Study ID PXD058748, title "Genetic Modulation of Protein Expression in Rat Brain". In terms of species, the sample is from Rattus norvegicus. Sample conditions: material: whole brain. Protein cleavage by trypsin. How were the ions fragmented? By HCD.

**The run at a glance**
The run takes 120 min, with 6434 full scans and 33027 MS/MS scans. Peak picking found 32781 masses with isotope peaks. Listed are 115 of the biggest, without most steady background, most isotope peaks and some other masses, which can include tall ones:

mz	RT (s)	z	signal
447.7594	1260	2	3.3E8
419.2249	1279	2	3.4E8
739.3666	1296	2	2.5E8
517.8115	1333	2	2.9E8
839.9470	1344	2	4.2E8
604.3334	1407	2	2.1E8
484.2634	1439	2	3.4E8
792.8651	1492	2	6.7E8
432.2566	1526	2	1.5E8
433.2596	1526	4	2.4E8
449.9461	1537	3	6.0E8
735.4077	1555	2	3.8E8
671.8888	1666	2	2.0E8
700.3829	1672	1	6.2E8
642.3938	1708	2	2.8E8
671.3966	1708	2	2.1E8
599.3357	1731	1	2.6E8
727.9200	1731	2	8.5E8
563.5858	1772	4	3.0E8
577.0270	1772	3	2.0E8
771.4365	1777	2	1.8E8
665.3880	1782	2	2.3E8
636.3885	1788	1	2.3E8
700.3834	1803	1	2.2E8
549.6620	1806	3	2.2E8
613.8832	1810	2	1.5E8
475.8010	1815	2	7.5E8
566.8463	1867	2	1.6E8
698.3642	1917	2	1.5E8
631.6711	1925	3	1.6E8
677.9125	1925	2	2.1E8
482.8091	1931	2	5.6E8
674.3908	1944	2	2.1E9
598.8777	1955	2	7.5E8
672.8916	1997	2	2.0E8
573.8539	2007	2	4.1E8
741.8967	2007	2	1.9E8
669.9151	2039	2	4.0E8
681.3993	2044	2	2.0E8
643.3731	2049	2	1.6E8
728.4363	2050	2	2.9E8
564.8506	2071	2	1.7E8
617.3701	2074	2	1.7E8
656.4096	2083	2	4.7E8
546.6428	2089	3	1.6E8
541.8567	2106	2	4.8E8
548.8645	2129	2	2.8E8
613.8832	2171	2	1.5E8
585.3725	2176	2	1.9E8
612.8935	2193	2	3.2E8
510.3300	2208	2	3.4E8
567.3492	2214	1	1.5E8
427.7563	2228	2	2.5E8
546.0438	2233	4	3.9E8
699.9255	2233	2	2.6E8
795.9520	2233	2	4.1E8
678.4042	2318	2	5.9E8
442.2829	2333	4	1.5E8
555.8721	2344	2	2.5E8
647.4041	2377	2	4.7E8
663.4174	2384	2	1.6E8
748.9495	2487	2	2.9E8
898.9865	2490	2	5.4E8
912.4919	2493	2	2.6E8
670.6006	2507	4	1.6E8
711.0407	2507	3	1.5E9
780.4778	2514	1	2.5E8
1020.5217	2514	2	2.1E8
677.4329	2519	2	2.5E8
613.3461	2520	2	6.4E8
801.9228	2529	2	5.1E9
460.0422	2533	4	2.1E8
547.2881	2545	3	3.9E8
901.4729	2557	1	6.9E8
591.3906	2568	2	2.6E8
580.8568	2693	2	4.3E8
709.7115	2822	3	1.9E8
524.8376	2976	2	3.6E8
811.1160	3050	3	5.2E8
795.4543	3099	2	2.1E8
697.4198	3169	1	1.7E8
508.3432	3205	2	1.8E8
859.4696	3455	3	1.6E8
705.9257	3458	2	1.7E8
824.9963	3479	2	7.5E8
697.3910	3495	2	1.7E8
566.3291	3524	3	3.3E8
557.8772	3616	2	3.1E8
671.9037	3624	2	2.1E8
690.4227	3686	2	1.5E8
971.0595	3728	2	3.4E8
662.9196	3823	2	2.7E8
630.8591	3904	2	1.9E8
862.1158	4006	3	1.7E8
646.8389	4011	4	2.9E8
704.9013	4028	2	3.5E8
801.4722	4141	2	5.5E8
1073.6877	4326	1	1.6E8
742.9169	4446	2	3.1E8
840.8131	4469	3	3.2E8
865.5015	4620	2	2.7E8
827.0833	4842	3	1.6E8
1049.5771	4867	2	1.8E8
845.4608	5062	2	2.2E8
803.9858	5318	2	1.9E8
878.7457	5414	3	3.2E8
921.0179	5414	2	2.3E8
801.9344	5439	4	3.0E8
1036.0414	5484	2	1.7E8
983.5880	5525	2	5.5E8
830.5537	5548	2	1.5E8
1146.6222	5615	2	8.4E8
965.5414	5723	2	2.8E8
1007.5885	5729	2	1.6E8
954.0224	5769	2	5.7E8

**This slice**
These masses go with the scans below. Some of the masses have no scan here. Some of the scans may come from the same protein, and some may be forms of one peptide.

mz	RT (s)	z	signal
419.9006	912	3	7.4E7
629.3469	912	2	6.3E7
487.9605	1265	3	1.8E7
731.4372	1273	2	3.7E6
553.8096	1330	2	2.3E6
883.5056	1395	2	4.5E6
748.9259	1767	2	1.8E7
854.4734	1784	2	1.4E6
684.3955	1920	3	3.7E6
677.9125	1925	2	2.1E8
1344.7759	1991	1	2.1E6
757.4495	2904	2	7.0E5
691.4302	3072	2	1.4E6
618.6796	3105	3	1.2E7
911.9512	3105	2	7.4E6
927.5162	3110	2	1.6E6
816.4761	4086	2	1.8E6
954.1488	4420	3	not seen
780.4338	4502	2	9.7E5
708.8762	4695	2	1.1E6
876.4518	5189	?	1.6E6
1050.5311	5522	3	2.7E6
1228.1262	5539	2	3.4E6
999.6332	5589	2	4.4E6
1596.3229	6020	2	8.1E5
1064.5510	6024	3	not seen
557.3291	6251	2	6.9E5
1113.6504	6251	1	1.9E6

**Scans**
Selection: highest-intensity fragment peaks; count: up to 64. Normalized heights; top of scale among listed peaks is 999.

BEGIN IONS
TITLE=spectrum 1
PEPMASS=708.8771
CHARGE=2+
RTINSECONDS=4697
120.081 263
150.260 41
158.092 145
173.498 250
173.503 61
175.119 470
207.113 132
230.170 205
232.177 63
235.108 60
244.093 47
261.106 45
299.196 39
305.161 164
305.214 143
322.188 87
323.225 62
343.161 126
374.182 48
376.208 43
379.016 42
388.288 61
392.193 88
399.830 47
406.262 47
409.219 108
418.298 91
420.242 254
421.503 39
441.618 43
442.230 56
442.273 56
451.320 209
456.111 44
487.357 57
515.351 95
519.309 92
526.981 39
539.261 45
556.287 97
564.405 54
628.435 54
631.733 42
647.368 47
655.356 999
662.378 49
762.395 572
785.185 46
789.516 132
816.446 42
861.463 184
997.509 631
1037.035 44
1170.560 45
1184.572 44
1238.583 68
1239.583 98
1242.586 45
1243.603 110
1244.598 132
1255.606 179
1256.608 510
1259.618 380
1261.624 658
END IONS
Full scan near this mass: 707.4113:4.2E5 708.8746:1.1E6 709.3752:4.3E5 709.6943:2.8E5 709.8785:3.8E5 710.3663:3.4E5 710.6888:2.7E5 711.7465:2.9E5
Top candidate: (+304.21)-DVQDVFSFR [very strong]
Peak annotations:
Imm-F: 120.081
y1-NH3: 158.092
y1: 175.119
FS-CO internal: 207.113
FS internal: 235.108
QD internal: 244.093
y2-NH3: 305.161
tag ion: 305.214
y2: 322.188
VQD internal: 343.161
y3-NH3: 392.193
y3: 409.219
b1: 420.242
VQDV internal: 442.230
b2: 519.309
y4-NH3: 539.261
y4: 556.287
b3: 647.368
y5: 655.356
b4: 762.395
b5: 861.463
y8: 997.509

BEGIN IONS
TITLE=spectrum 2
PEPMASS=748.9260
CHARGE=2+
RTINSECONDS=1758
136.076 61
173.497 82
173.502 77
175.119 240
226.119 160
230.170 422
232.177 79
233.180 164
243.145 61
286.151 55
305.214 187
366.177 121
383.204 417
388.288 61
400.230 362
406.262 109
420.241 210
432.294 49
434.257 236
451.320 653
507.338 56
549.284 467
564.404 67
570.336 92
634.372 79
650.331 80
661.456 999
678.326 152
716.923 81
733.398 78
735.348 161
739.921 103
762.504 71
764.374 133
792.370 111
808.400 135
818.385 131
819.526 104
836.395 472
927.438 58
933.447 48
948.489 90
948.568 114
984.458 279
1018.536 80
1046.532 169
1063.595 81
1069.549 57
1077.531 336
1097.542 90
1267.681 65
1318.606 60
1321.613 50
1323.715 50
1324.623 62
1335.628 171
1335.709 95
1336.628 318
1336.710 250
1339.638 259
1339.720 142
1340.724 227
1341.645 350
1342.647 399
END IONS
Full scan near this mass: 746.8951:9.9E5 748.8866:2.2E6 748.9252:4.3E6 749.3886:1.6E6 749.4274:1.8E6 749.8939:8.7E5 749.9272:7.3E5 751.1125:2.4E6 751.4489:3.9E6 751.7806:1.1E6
Top candidate: (+304.21)-EDEGTPIK(+304.21) [very strong]
Peak annotations:
tag ion: 305.214
a1: 406.262
b1: 434.257
y1: 451.320
b2: 549.284
y2: 564.404
a3: 650.331
y3: 661.456
b3: 678.326
b4: 735.348
parent-H2O++: 739.921
y4: 762.504
a5: 808.400
b5-H2O: 818.385
y5: 819.526
b5: 836.395
b6: 933.447
y6: 948.568
a7: 1018.536
b7: 1046.532
y7: 1063.595
Probable co-eluting peptide: (+304.21)-DETNYGIPQR, 2+, precursor 748.89. Ions: y1 175.119, y3 400.230, y5 570.336, y6 733.398, b4 764.374, b5 927.438, y8 948.489, b6 984.458, y9 1077.531, b7 1097.542

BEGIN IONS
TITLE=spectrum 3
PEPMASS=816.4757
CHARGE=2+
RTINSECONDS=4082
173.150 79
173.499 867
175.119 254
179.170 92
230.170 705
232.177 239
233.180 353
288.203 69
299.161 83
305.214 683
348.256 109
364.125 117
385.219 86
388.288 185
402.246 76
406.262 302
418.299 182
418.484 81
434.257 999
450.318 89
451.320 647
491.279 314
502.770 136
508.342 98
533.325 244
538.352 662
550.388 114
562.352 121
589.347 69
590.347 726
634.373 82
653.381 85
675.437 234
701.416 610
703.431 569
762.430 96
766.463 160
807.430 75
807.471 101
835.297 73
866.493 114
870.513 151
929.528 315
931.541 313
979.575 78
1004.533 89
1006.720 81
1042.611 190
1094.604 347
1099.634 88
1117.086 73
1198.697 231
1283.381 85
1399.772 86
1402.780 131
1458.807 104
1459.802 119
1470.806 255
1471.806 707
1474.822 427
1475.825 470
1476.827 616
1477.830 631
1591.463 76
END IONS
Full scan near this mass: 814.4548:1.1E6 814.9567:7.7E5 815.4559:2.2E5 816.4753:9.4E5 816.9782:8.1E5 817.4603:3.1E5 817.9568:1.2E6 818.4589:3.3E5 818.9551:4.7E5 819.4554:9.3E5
Top candidate: (+304.21)-EGVLLDYSK(+304.21) [strong]
Peak annotations:
tag ion: 305.214
a1: 406.262
b1: 434.257
y1: 451.320
b2: 491.279
y2: 538.352
a3: 562.352
b3: 590.347
a4: 675.437
y3: 701.416
b4: 703.431
parent-H2O++: 807.471
y5: 929.528
b6: 931.541
y6: 1042.611
b7: 1094.604
y8: 1198.697

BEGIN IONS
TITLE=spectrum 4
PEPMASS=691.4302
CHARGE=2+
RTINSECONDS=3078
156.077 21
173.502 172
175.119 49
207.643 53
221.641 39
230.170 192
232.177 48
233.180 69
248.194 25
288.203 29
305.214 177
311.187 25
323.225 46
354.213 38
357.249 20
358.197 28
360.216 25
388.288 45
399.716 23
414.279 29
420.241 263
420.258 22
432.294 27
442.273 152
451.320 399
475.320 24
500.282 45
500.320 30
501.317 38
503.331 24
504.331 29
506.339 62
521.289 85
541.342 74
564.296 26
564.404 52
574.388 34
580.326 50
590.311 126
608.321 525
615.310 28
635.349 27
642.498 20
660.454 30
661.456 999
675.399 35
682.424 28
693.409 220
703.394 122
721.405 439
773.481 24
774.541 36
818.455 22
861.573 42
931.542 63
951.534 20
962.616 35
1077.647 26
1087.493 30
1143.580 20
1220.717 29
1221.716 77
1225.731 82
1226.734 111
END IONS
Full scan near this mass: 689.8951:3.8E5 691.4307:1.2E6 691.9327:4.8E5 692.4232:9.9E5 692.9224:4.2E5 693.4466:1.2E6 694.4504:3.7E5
Top candidate: (+304.21)-DTSIPLK(+304.21) [very strong]
Peak annotations:
tag ion: 305.214
b1: 420.241
y1: 451.320
b2: 521.289
y2: 564.404
a3: 580.326
b3-H2O: 590.311
b3: 608.321
y3: 661.456
parent-H2O++: 682.424
a4: 693.409
b4-H2O: 703.394
b4: 721.405
y4: 774.541
b5: 818.455
y5: 861.573
b6: 931.542
y6: 962.616

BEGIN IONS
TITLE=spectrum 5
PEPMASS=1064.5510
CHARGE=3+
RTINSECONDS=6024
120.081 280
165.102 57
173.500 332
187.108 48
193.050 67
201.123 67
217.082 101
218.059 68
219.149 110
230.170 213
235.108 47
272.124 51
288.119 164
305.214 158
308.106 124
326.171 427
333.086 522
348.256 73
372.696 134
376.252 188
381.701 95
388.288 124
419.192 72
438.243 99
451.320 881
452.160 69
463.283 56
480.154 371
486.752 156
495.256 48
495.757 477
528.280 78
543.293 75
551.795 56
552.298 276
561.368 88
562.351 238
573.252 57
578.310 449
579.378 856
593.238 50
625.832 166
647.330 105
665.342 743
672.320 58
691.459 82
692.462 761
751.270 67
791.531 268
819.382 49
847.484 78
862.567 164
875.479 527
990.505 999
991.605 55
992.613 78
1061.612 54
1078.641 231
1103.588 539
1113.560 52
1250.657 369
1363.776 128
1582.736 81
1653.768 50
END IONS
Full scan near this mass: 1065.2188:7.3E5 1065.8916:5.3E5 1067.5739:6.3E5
Top candidate: (+304.21)-ASDSPIDLFC(+57.02)GDFVGDISEAVIQK(+304.21) [very strong]
Peak annotations:
Imm-F: 120.081
IS internal: 201.123
SE internal: 217.082
C(+57.02)G internal: 218.059
VGD internal: 272.124
SEA internal: 288.119
tag ion: 305.214
FC(+57.02) internal: 308.106
PID internal: 326.171
C(+57.02)GD internal: 333.086
a1: 348.256
b1: 376.252
GDFV internal: 419.192
y1: 451.320
b2: 463.283
FC(+57.02)GD internal: 480.154
y2-H2O: 561.368
y2-NH3: 562.351
b3: 578.310
y2: 579.378
b4-H2O: 647.330
b4: 665.342
y3: 692.462
y4: 791.531
a6: 847.484
y5: 862.567
b6: 875.479
b7: 990.505
y6: 991.605
y7-NH3: 1061.612
y7: 1078.641
b8: 1103.588
b9: 1250.657
y10: 1363.776
b12: 1582.736

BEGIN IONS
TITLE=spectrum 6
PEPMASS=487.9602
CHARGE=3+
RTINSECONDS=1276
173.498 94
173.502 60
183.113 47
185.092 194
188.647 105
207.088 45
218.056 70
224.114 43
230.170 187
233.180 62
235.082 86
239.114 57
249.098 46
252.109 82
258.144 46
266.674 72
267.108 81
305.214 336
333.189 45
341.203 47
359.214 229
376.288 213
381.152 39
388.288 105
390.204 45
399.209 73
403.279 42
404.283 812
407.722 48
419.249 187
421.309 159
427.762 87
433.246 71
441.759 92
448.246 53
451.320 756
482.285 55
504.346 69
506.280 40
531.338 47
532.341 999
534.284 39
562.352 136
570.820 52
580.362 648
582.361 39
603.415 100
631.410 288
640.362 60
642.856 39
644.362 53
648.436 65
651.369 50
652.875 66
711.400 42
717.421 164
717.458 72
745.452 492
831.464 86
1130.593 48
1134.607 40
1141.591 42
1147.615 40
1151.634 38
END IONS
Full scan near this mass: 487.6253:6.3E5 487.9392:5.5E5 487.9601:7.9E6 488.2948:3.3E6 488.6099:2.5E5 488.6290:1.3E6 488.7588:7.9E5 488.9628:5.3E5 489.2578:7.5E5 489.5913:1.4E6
Top candidate: (+304.21)-VQVNHEK(+304.21) [very strong]
Peak annotations:
NH-CO internal: 224.114
HE-CO internal: 239.114
HE-H2O internal: 249.098
NH internal: 252.109
HE internal: 267.108
tag ion: 305.214
y3++: 359.214
a1: 376.288
NHE internal: 381.152
b1: 404.283
y4-NH3++: 407.722
b5-NH3++: 433.246
b5++: 441.759
y1: 451.320
parent-NH3+++: 482.285
a2: 504.346
b6++: 506.280
b2: 532.341
y2-H2O: 562.352
y2: 580.362
a3: 603.415
b3: 631.410
y3: 717.421
a4: 717.458
b4: 745.452
y4: 831.464

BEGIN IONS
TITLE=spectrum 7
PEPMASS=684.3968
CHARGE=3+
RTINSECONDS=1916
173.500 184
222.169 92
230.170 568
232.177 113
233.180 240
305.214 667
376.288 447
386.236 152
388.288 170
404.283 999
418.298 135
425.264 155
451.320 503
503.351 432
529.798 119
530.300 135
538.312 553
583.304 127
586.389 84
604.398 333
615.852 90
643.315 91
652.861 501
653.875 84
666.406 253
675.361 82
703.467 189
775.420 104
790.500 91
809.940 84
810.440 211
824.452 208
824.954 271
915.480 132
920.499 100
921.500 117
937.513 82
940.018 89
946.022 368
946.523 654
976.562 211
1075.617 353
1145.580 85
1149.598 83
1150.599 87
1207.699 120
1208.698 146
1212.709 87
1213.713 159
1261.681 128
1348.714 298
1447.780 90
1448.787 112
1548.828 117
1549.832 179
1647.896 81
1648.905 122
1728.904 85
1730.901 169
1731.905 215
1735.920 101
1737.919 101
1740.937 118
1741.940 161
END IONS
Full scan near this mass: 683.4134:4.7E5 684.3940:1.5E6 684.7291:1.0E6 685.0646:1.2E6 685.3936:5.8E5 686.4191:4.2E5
Top candidate: (+304.21)-VVTVSGEPEQNRK(+304.21) [very strong]
Peak annotations:
tag ion: 305.214
a1: 376.288
b1: 404.283
y4++: 425.264
y1: 451.320
b2: 503.351
y6-NH3++: 529.798
y6-NH3++ isotope: 530.300
y6++: 538.312
b3-H2O: 586.389
b3: 604.398
b4: 703.467
b5: 790.500
y12++: 824.452
y12++ isotope: 824.954
b7: 976.562
y6: 1075.617
y8: 1261.681
y9: 1348.714
y10: 1447.780
y10 isotope: 1448.787
y11: 1548.828
y11 isotope: 1549.832
y12: 1647.896
y12 isotope: 1648.905

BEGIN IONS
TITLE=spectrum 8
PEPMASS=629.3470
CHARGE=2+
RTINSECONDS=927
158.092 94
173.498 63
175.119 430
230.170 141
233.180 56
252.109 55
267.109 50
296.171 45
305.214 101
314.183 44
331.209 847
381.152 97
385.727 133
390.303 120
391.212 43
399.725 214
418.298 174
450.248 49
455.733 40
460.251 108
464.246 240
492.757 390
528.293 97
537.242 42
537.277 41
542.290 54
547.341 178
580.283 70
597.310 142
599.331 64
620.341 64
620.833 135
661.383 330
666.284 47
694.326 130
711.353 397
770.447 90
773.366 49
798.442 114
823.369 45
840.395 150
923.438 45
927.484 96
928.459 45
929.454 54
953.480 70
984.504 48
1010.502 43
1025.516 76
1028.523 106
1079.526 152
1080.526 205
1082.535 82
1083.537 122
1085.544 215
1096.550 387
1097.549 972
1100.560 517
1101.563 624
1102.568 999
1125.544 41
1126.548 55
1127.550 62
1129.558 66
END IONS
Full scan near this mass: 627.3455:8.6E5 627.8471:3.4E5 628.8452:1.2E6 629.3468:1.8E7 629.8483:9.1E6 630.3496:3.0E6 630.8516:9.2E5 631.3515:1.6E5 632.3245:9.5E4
Top candidate: (+304.21)-IENHEGVR [very strong]
Peak annotations:
y1-NH3: 158.092
y1: 175.119
NH internal: 252.109
HE internal: 267.109
tag ion: 305.214
y3-NH3: 314.183
y3: 331.209
ENH internal: 381.152
a1: 390.303
b4-NH3++: 391.212
b4++: 399.725
b1: 418.298
b5-NH3++: 455.733
y4: 460.251
b5++: 464.246
b6++: 492.757
b7++: 542.290
b2: 547.341
y5-NH3: 580.283
y5: 597.310
parent-H2O++: 620.341
parent-NH3++: 620.833
b3: 661.383
y6-NH3: 694.326
y6: 711.353
a4: 770.447
b4: 798.442
y7-NH3: 823.369
y7: 840.395
b5: 927.484
b6: 984.504

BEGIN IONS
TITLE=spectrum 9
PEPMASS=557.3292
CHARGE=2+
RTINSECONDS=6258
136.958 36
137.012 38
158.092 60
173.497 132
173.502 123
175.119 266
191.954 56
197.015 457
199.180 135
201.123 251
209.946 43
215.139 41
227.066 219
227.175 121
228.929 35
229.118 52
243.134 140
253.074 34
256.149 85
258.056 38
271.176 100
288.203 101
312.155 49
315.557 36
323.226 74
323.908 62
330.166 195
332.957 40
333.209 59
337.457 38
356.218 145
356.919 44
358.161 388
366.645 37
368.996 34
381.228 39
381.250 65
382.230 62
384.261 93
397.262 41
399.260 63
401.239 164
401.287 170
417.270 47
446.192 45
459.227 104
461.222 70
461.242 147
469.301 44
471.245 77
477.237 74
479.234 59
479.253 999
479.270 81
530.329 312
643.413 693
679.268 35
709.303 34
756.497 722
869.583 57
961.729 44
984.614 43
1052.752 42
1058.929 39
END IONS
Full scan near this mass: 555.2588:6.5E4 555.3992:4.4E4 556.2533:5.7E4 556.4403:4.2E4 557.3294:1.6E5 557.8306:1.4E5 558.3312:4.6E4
Top candidate: (+42.01)-SDILLELLR [very strong]
Peak annotations:
y1-NH3: 158.092
y1: 175.119
IL-CO internal: 199.180
DI-CO internal: 201.123
LE-CO internal: 215.139
b2-H2O: 227.066
IL internal: 227.175
DI internal: 229.118
LE internal: 243.134
y2-NH3: 271.176
y2: 288.203
a3: 330.166
LLE internal: 356.218
b3: 358.161
y3-NH3: 384.261
y3: 401.287
ILLE internal: 469.301
b4: 471.245
y4: 530.329
y5: 643.413
y6: 756.497
y7: 869.583
y8: 984.614

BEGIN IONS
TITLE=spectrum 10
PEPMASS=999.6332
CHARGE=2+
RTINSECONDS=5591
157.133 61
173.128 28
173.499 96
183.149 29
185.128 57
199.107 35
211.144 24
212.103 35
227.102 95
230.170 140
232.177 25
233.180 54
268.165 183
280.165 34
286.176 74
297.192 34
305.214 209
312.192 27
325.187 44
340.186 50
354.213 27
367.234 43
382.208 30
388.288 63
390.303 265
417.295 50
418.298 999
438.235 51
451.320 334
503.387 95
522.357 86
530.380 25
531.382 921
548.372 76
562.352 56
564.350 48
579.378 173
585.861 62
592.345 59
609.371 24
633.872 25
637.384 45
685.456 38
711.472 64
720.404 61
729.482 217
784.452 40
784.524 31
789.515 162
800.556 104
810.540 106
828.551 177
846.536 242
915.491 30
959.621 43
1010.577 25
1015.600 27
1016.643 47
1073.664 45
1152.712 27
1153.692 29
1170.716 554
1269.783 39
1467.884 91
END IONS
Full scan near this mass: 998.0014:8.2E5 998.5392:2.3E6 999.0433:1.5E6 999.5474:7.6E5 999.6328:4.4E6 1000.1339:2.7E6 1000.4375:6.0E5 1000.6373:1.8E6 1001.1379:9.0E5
Top candidate: (+304.21)-LLPTVPGGLGPIQK(+304.21) [very strong]
Peak annotations:
LP-CO internal: 183.149
PT internal: 199.107
LP internal: 211.144
PGG internal: 212.103
LGP internal: 268.165
tag ion: 305.214
LPT internal: 312.192
PGGL internal: 325.187
PGGLG internal: 382.208
a1: 390.303
b1: 418.298
y1: 451.320
a2: 503.387
b2: 531.382
y2-NH3: 562.352
y2: 579.378
y9++: 585.861
b4-H2O: 711.472
b4: 729.482
y4: 789.515
a5: 800.556
b5-H2O: 810.540
b5: 828.551
y5: 846.536
y6: 959.621
y7: 1016.643
y8: 1073.664
y9-NH3: 1153.692
y9: 1170.716
y10: 1269.783
y12: 1467.884

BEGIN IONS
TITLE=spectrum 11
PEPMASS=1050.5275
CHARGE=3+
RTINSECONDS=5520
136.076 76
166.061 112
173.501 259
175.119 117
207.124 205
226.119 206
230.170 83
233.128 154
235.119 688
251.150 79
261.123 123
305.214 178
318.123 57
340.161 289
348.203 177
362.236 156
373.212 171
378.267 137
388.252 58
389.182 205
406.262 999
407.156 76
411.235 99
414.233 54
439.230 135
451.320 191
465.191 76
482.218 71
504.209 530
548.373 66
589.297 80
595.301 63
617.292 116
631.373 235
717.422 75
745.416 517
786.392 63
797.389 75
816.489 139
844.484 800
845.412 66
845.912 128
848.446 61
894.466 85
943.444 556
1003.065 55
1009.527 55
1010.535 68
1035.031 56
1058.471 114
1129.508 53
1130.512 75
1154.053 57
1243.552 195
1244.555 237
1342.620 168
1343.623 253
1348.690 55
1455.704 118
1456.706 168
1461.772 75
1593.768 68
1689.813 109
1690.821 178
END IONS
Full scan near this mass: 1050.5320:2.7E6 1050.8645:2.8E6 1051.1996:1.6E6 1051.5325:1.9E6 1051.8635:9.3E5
Top candidate: (+304.21)-TPQNVPYQDLPHLVNADGQYLFC(+57.02)R [very strong]
Peak annotations:
Imm-Y: 136.076
y1: 175.119
PH-CO internal: 207.124
PQ internal: 226.119
PY-CO internal: 233.128
PH internal: 235.119
HL internal: 251.150
PY internal: 261.123
tag ion: 305.214
y2-NH3: 318.123
PQN internal: 340.161
LPH internal: 348.203
a1: 378.267
PYQ internal: 389.182
b1: 406.262
YQD internal: 407.156
PQNV internal: 439.230
y3-NH3: 465.191
y3: 482.218
PYQD internal: 504.209
y4: 595.301
PYQDL internal: 617.292
b3: 631.373
a4: 717.422
b4: 745.416
a5: 816.489
b5: 844.484
y14++: 845.412
y14++ isotope: 845.912
y7: 943.444
y8: 1058.471
y9: 1129.508
y10: 1243.552
y10 isotope: 1244.555
y11: 1342.620
y11 isotope: 1343.623
y12: 1455.704
y12 isotope: 1456.706
y14: 1689.813
y14 isotope: 1690.821

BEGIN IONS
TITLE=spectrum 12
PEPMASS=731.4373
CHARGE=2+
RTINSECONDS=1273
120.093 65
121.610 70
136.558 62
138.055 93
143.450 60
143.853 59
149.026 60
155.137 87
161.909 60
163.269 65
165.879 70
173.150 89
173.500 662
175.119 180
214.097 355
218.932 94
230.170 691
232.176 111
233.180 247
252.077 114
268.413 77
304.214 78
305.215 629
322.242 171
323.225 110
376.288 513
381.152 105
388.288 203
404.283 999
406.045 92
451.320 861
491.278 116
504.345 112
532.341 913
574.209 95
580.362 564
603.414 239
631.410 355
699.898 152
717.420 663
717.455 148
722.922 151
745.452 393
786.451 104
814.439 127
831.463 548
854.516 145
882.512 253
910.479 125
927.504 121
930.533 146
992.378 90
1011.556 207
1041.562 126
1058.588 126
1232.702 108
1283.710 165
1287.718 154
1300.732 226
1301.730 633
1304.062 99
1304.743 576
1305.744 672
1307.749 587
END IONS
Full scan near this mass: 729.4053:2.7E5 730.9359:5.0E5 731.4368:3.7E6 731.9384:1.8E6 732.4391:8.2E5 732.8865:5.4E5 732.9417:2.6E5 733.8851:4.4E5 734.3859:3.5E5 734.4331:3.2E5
The same neutral mass as scan 6, in a different charge state and at about the same time. Recurring here: scan 6's b1, b2, b3, b4, y1, y2, y3 and y4.
Top candidate: (+304.21)-VQVNHEK(+304.21) [very strong]
Peak annotations:
tag ion: 305.215
a1: 376.288
NHE internal: 381.152
b1: 404.283
y1: 451.320
a2: 504.345
b2: 532.341
y2: 580.362
a3: 603.414
b3: 631.410
y3: 717.420
a4: 717.455
parent-NH3++: 722.922
b4: 745.452
y4-NH3: 814.439
y4: 831.463
a5: 854.516
b5: 882.512
y5: 930.533
b6: 1011.556
y6-NH3: 1041.562
y6: 1058.588

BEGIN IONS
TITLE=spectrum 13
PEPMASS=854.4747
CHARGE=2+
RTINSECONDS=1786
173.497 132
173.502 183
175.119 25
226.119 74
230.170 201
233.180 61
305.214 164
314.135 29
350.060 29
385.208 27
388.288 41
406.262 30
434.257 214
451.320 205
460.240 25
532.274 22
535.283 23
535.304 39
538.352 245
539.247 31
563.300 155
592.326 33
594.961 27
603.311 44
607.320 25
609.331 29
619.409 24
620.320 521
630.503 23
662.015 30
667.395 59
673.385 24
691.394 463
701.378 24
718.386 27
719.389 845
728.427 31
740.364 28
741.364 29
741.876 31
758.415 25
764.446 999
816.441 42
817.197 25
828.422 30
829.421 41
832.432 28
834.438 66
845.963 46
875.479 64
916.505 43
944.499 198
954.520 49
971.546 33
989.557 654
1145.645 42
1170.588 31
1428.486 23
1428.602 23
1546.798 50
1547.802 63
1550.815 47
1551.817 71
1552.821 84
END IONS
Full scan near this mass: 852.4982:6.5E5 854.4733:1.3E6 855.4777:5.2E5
Top candidate: (+304.21)-EEGVPQPESK(+304.21) [very strong]
Peak annotations:
PQ internal: 226.119
tag ion: 305.214
PES internal: 314.135
a1: 406.262
b1: 434.257
y1: 451.320
a2: 535.304
y2: 538.352
PQPES internal: 539.247
b2: 563.300
a3: 592.326
b3: 620.320
y3: 667.395
a4: 691.394
b4-H2O: 701.378
b4: 719.389
y4: 764.446
b5: 816.441
parent-NH3++: 845.963
y5-NH3: 875.479
a6: 916.505
b6: 944.499
y6-H2O: 971.546
y6: 989.557
y8: 1145.645
b8: 1170.588

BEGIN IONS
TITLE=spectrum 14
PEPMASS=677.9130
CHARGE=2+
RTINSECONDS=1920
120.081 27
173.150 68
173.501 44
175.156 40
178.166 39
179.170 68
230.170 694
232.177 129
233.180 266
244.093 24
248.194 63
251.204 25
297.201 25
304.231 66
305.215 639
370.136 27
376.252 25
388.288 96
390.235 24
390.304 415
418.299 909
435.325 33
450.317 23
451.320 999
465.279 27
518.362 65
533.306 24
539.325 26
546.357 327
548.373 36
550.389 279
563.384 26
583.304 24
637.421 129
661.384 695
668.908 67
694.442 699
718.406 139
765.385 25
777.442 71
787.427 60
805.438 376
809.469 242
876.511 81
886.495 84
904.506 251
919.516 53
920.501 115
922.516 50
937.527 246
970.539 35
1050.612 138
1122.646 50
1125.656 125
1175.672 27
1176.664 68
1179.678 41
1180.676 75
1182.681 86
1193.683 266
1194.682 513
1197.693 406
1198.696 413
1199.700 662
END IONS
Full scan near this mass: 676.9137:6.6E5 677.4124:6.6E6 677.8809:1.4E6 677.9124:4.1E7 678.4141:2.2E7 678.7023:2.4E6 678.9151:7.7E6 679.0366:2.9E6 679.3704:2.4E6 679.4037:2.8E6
Top candidate: (+304.21)-LQDGSVK(+304.21) [very strong]
Peak annotations:
QD internal: 244.093
tag ion: 305.215
a1: 390.304
b1: 418.299
y1: 451.320
a2: 518.362
b2: 546.357
y2: 550.389
y3: 637.421
b3: 661.384
parent-H2O++: 668.908
y4: 694.442
b4: 718.406
a5: 777.442
b5-H2O: 787.427
b5: 805.438
y5: 809.469
a6: 876.511
b6-H2O: 886.495
b6: 904.506
y6-H2O: 919.516
y6-NH3: 920.501
y6: 937.527

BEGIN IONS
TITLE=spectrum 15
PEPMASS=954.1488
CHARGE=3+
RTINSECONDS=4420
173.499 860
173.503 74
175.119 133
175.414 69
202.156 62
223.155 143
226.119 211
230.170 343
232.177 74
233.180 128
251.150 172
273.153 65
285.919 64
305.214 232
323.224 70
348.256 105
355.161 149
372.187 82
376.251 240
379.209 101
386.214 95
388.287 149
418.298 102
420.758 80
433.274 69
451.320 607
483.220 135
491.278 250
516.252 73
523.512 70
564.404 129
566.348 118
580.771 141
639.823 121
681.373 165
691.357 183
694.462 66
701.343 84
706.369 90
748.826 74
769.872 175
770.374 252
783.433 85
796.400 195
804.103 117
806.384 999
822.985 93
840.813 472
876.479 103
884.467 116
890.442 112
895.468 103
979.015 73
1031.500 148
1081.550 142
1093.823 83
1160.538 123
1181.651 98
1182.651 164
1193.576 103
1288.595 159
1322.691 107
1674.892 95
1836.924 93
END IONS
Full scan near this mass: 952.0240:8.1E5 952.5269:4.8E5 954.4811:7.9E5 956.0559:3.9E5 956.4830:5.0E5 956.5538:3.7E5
Top candidate: (+304.21)-ADAEDPQEQIHIQWVDDDK(+304.21) [very strong]
Peak annotations:
tag ion: 305.214
a1: 348.256
PQE internal: 355.161
b1: 376.251
QIH internal: 379.209
y1: 451.320
PQEQ internal: 483.220
b2: 491.278
y2: 566.348
y3: 681.373
b4: 691.357
b11++: 769.872
b11++ isotope: 770.374
y4: 796.400
b5: 806.384
b13++: 890.442
y5: 895.468
b7: 1031.500
y6: 1081.550
b8: 1160.538
b9: 1288.595
y8: 1322.691

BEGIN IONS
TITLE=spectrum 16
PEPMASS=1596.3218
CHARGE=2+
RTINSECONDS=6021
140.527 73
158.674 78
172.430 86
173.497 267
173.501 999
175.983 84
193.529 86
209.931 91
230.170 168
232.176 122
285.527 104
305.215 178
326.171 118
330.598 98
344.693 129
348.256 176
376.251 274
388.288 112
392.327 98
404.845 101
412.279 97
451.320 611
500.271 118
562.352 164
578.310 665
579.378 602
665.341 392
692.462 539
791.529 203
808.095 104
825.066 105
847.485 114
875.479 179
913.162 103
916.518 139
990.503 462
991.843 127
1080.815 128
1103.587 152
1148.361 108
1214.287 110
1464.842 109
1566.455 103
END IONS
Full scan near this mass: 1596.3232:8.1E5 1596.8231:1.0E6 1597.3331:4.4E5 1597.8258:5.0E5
Same neutral mass as scan 5, at another charge and at about the same time. Shared peaks include scan 5's b4, b6, b7, b8, y1, y2, y3 and y4.
Top candidate: (+304.21)-ASDSPIDLFC(+57.02)GDFVGDISEAVIQK(+304.21) [strong]
Peak annotations:
tag ion: 305.215
PID internal: 326.171
a1: 348.256
b1: 376.251
y1: 451.320
y2-NH3: 562.352
b3: 578.310
y2: 579.378
b4: 665.341
y3: 692.462
y4: 791.529
a6: 847.485
b6: 875.479
b7: 990.503
b8: 1103.587

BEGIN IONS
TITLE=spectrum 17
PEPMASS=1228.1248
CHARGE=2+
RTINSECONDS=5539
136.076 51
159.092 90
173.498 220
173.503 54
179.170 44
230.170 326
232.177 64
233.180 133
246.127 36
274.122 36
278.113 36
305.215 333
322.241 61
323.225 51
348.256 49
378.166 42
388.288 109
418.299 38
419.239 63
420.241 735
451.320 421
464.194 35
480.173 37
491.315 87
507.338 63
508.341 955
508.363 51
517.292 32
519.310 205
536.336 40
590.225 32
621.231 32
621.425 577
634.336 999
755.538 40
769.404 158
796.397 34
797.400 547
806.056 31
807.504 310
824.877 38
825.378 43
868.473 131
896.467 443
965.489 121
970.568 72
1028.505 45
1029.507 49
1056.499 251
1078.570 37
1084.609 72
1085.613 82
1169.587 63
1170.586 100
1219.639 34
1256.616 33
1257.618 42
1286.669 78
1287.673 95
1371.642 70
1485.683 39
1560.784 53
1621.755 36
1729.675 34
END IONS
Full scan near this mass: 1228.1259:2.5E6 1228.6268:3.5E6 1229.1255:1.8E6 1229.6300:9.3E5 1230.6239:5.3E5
Top candidate: (+304.21)-DVDYVC(+57.02)ISDNYWLGK(+304.21) [very strong]
Peak annotations:
Imm-Y: 136.076
Imm-W: 159.092
C(+57.02)I-CO internal: 246.127
C(+57.02)I internal: 274.122
NY internal: 278.113
tag ion: 305.215
VDY internal: 378.166
b1: 420.241
y1: 451.320
NYW internal: 464.194
SDNY internal: 480.173
a2: 491.315
y2: 508.341
b2: 519.310
y3: 621.425
b3: 634.336
a4: 769.404
b4: 797.400
y4: 807.504
a5: 868.473
b5: 896.467
y5: 970.568
a6: 1028.505
a6 isotope: 1029.507
b6: 1056.499
y6: 1084.609
y6 isotope: 1085.613
b7: 1169.587
b8: 1256.616
b8 isotope: 1257.618
y8: 1286.669
y8 isotope: 1287.673
b9: 1371.642
b10: 1485.683

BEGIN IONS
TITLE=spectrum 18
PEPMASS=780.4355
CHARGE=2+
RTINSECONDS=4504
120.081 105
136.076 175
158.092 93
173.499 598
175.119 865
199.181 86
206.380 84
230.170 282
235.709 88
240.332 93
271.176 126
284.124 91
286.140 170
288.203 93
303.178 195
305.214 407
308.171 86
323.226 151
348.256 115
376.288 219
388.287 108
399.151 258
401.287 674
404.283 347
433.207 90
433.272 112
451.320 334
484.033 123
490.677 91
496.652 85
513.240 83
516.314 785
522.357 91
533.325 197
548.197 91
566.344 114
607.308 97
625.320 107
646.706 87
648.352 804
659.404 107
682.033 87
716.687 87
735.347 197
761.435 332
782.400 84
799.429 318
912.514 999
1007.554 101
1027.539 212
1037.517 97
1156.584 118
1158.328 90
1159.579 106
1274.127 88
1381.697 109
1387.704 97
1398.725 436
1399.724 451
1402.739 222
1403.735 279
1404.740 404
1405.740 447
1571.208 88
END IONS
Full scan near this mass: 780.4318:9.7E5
Top candidate: (+304.21)-VEDLPADDILR [very strong]
Peak annotations:
y1-NH3: 158.092
y1: 175.119
y2-NH3: 271.176
PAD internal: 284.124
y2: 288.203
tag ion: 305.214
a1: 376.288
PADD internal: 399.151
y3: 401.287
b1: 404.283
y4: 516.314
b2: 533.325
PADDIL internal: 625.320
b3: 648.352
b4: 761.435
y7-NH3: 782.400
y7: 799.429
y8: 912.514
y9: 1027.539
y10: 1156.584
b8: 1159.579

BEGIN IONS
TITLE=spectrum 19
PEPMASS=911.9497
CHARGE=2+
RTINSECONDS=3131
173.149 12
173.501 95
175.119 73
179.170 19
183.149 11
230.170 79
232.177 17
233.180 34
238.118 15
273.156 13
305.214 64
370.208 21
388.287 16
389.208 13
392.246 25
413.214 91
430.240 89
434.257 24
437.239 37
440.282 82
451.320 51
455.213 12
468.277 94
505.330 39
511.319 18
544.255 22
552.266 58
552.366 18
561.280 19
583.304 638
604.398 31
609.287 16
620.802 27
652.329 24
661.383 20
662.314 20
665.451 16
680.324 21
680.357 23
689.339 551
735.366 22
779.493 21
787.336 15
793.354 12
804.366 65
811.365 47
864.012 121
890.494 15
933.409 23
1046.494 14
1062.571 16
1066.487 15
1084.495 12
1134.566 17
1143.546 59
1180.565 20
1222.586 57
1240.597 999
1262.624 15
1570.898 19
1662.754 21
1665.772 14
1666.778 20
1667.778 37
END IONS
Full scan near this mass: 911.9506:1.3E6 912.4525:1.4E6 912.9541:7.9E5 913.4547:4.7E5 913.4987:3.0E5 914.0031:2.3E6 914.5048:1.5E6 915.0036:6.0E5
Top candidate: (+304.21)-YDPPLEDGAMPSAR [very strong]
Peak annotations:
y1: 175.119
tag ion: 305.214
y4-NH3: 413.214
y4: 430.240
PPLE internal: 437.239
a1: 440.282
PLED internal: 455.213
b1: 468.277
y5-NH3: 544.255
PPLED internal: 552.266
y5: 561.280
b2: 583.304
PPLEDG internal: 609.287
y12++: 620.802
b3: 680.357
y7: 689.339
y8-NH3: 787.336
y8: 804.366
b5: 890.494
y9: 933.409
y10: 1046.494
b7: 1134.566
y11: 1143.546
y12-H2O: 1222.586
y12: 1240.597
b9: 1262.624

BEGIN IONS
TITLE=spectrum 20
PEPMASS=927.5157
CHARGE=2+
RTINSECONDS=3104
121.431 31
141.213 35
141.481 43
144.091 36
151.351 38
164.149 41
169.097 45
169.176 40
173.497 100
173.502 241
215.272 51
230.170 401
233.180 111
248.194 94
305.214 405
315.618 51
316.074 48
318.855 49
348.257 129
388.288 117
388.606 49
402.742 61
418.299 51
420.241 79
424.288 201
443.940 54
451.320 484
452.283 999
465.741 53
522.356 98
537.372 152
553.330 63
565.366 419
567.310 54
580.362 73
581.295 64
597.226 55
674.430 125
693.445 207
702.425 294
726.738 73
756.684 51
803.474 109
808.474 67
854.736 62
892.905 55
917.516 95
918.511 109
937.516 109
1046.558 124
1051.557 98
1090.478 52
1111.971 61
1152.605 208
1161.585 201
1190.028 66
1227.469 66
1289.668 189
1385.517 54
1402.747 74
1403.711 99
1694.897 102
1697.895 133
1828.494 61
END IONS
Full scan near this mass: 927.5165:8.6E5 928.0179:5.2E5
Top candidate: (+304.21)-FIHTNEDLEK(+304.21) [very strong]
Peak annotations:
tag ion: 305.214
a1: 424.288
y1: 451.320
b1: 452.283
a2: 537.372
b2: 565.366
y2: 580.362
b7++: 581.295
a3: 674.430
y3: 693.445
b3: 702.425
b4: 803.474
y4: 808.474
b5: 917.516
parent-H2O++: 918.511
y5: 937.516
b6: 1046.558
y6: 1051.557
y7: 1152.605
b7: 1161.585
y8: 1289.668
y9: 1402.747
b9: 1403.711

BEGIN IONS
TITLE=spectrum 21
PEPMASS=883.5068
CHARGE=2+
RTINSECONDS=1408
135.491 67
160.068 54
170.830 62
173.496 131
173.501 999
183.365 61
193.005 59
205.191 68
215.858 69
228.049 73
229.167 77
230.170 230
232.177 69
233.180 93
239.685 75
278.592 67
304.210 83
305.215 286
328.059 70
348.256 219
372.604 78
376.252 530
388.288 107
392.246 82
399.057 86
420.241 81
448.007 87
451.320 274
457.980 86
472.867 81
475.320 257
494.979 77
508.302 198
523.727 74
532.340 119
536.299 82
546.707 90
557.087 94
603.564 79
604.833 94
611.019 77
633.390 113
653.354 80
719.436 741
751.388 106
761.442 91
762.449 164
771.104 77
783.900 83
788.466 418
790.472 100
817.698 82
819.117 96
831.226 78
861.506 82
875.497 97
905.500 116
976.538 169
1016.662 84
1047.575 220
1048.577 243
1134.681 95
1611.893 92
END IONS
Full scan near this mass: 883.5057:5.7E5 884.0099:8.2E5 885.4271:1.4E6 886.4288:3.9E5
Top candidate: (+304.21)-AVGTQGSAAPGNK(+304.21) [very strong]
Peak annotations:
tag ion: 305.215
a1: 348.256
b1: 376.252
y1: 451.320
b2: 475.320
b3: 532.340
b4: 633.390
y4: 719.436
b5: 761.442
y5: 790.472
y6: 861.506
b7: 905.500
b8: 976.538
b9: 1047.575
b9 isotope: 1048.577

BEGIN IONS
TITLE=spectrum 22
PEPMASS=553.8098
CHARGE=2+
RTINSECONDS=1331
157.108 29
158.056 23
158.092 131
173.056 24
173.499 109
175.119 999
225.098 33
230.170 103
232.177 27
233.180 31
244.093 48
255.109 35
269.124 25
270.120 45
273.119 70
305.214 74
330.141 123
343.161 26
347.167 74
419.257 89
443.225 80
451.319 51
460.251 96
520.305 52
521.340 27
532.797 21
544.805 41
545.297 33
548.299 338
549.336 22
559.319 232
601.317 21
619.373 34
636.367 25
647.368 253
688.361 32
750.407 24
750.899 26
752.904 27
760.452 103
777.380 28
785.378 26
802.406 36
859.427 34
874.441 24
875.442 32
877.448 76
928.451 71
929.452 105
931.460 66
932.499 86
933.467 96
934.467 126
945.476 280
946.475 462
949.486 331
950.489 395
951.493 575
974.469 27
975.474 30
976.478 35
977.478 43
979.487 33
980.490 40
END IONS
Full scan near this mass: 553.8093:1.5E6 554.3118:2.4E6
Top candidate: (+304.21)-NEVLGDR [strong]
Peak annotations:
y1-H2O: 157.108
y1-NH3: 158.092
GD internal: 173.056
y1: 175.119
y2-NH3: 273.119
tag ion: 305.214
y3-NH3: 330.141
y3: 347.167
b1: 419.257
y4-NH3: 443.225
y4: 460.251
a2: 520.305
parent-H2O++: 544.805
parent-NH3++: 545.297
b2: 548.299
y5: 559.319
a3: 619.373
b3: 647.368
y6: 688.361
b4: 760.452
b6: 932.499

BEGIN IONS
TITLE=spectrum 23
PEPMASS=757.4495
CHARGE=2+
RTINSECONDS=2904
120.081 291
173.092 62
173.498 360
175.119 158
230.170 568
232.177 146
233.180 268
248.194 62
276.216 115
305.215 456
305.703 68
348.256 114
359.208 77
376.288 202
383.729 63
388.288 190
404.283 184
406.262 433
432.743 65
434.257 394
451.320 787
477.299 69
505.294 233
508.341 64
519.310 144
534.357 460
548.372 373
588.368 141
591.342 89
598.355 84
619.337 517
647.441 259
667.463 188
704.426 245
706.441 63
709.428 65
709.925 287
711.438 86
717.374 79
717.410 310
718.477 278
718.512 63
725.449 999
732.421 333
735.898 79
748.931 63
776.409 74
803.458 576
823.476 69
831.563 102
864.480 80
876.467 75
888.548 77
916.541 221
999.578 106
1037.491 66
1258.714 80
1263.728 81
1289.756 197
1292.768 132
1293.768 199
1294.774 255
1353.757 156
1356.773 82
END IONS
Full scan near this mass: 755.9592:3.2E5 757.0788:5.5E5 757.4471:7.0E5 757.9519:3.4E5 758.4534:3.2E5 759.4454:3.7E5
Top candidate: (+304.21)-EANIALM(+15.99)K(+304.21) [very strong]
Peak annotations:
tag ion: 305.215
a1: 406.262
b1: 434.257
y1: 451.320
a2: 477.299
b2: 505.294
y2-CH4SO: 534.357
a3: 591.342
y2: 598.355
b3: 619.337
y3-CH4SO: 647.441
a4: 704.426
y3: 711.438
y4-CH4SO: 718.477
parent-CH4SO++: 725.449
b4: 732.421
parent-NH3++: 748.931
b5: 803.458
y5-CH4SO: 831.563
a6: 888.548
b6: 916.541
b7-CH4SO: 999.578

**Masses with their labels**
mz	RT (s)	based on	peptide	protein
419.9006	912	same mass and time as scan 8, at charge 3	(+304.21)-IENHEGVR	Pkm
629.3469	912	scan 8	(+304.21)-IENHEGVR	Pkm
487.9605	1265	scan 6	(+304.21)-VQVNHEK(+304.21)	Hk1
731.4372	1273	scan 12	(+304.21)-VQVNHEK(+304.21)	Hk1
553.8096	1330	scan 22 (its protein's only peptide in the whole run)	(+304.21)-NEVLGDR	Ppp1r18 (rests on one peptide)
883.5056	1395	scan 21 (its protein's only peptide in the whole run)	(+304.21)-AVGTQGSAAPGNK(+304.21)	Tmem41b (rests on one peptide)
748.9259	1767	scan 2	(+304.21)-EDEGTPIK(+304.21)	Scn2a
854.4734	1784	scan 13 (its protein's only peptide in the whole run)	(+304.21)-EEGVPQPESK(+304.21)	Arid1b (rests on one peptide)
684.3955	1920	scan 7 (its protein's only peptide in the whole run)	(+304.21)-VVTVSGEPEQNRK(+304.21)	Nova1 (rests on one peptide)
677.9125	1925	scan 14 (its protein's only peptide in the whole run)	(+304.21)-LQDGSVK(+304.21)	Pcmt1 (rests on one peptide)
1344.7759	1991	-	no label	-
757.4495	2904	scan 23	(+304.21)-EANIALM(+15.99)K(+304.21)	Gsta6
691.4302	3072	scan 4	(+304.21)-DTSIPLK(+304.21)	Sorcs2
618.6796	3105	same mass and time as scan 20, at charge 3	(+304.21)-FIHTNEDLEK(+304.21)	Gsta6
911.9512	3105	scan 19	(+304.21)-YDPPLEDGAMPSAR	Capzb
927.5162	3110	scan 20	(+304.21)-FIHTNEDLEK(+304.21)	Gsta6
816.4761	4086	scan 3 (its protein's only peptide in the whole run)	(+304.21)-EGVLLDYSK(+304.21)	Reln (rests on one peptide)
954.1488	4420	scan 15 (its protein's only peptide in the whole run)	(+304.21)-ADAEDPQEQIHIQWVDDDK(+304.21)	Zfyve9 (rests on one peptide)
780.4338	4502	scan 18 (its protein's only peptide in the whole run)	(+304.21)-VEDLPADDILR	Dysf (rests on one peptide)
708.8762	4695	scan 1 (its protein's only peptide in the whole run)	(+304.21)-DVQDVFSFR	Stat2 (rests on one peptide)
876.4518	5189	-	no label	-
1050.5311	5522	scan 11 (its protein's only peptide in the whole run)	(+304.21)-TPQNVPYQDLPHLVNADGQYLFC(+57.02)R	Mgll (rests on one peptide)
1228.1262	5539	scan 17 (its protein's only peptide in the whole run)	(+304.21)-DVDYVC(+57.02)ISDNYWLGK(+304.21)	Cndp2 (rests on one peptide)
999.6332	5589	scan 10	(+304.21)-LLPTVPGGLGPIQK(+304.21)	Tcp11l1
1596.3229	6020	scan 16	(+304.21)-ASDSPIDLFC(+57.02)GDFVGDISEAVIQK(+304.21)	Gda
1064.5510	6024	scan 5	(+304.21)-ASDSPIDLFC(+57.02)GDFVGDISEAVIQK(+304.21)	Gda
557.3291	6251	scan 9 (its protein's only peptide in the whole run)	(+42.01)-SDILLELLR	Inpp1 (rests on one peptide)
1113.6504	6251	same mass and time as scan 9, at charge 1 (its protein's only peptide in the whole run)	(+42.01)-SDILLELLR	Inpp1 (rests on one peptide)

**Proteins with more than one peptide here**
- Scans 20 and 23: 2 peptides of Glutathione S-transferase A6 (Gsta6, Q6AXY0). These scans cover residues 34-43 and 118-125 of its 222 residues.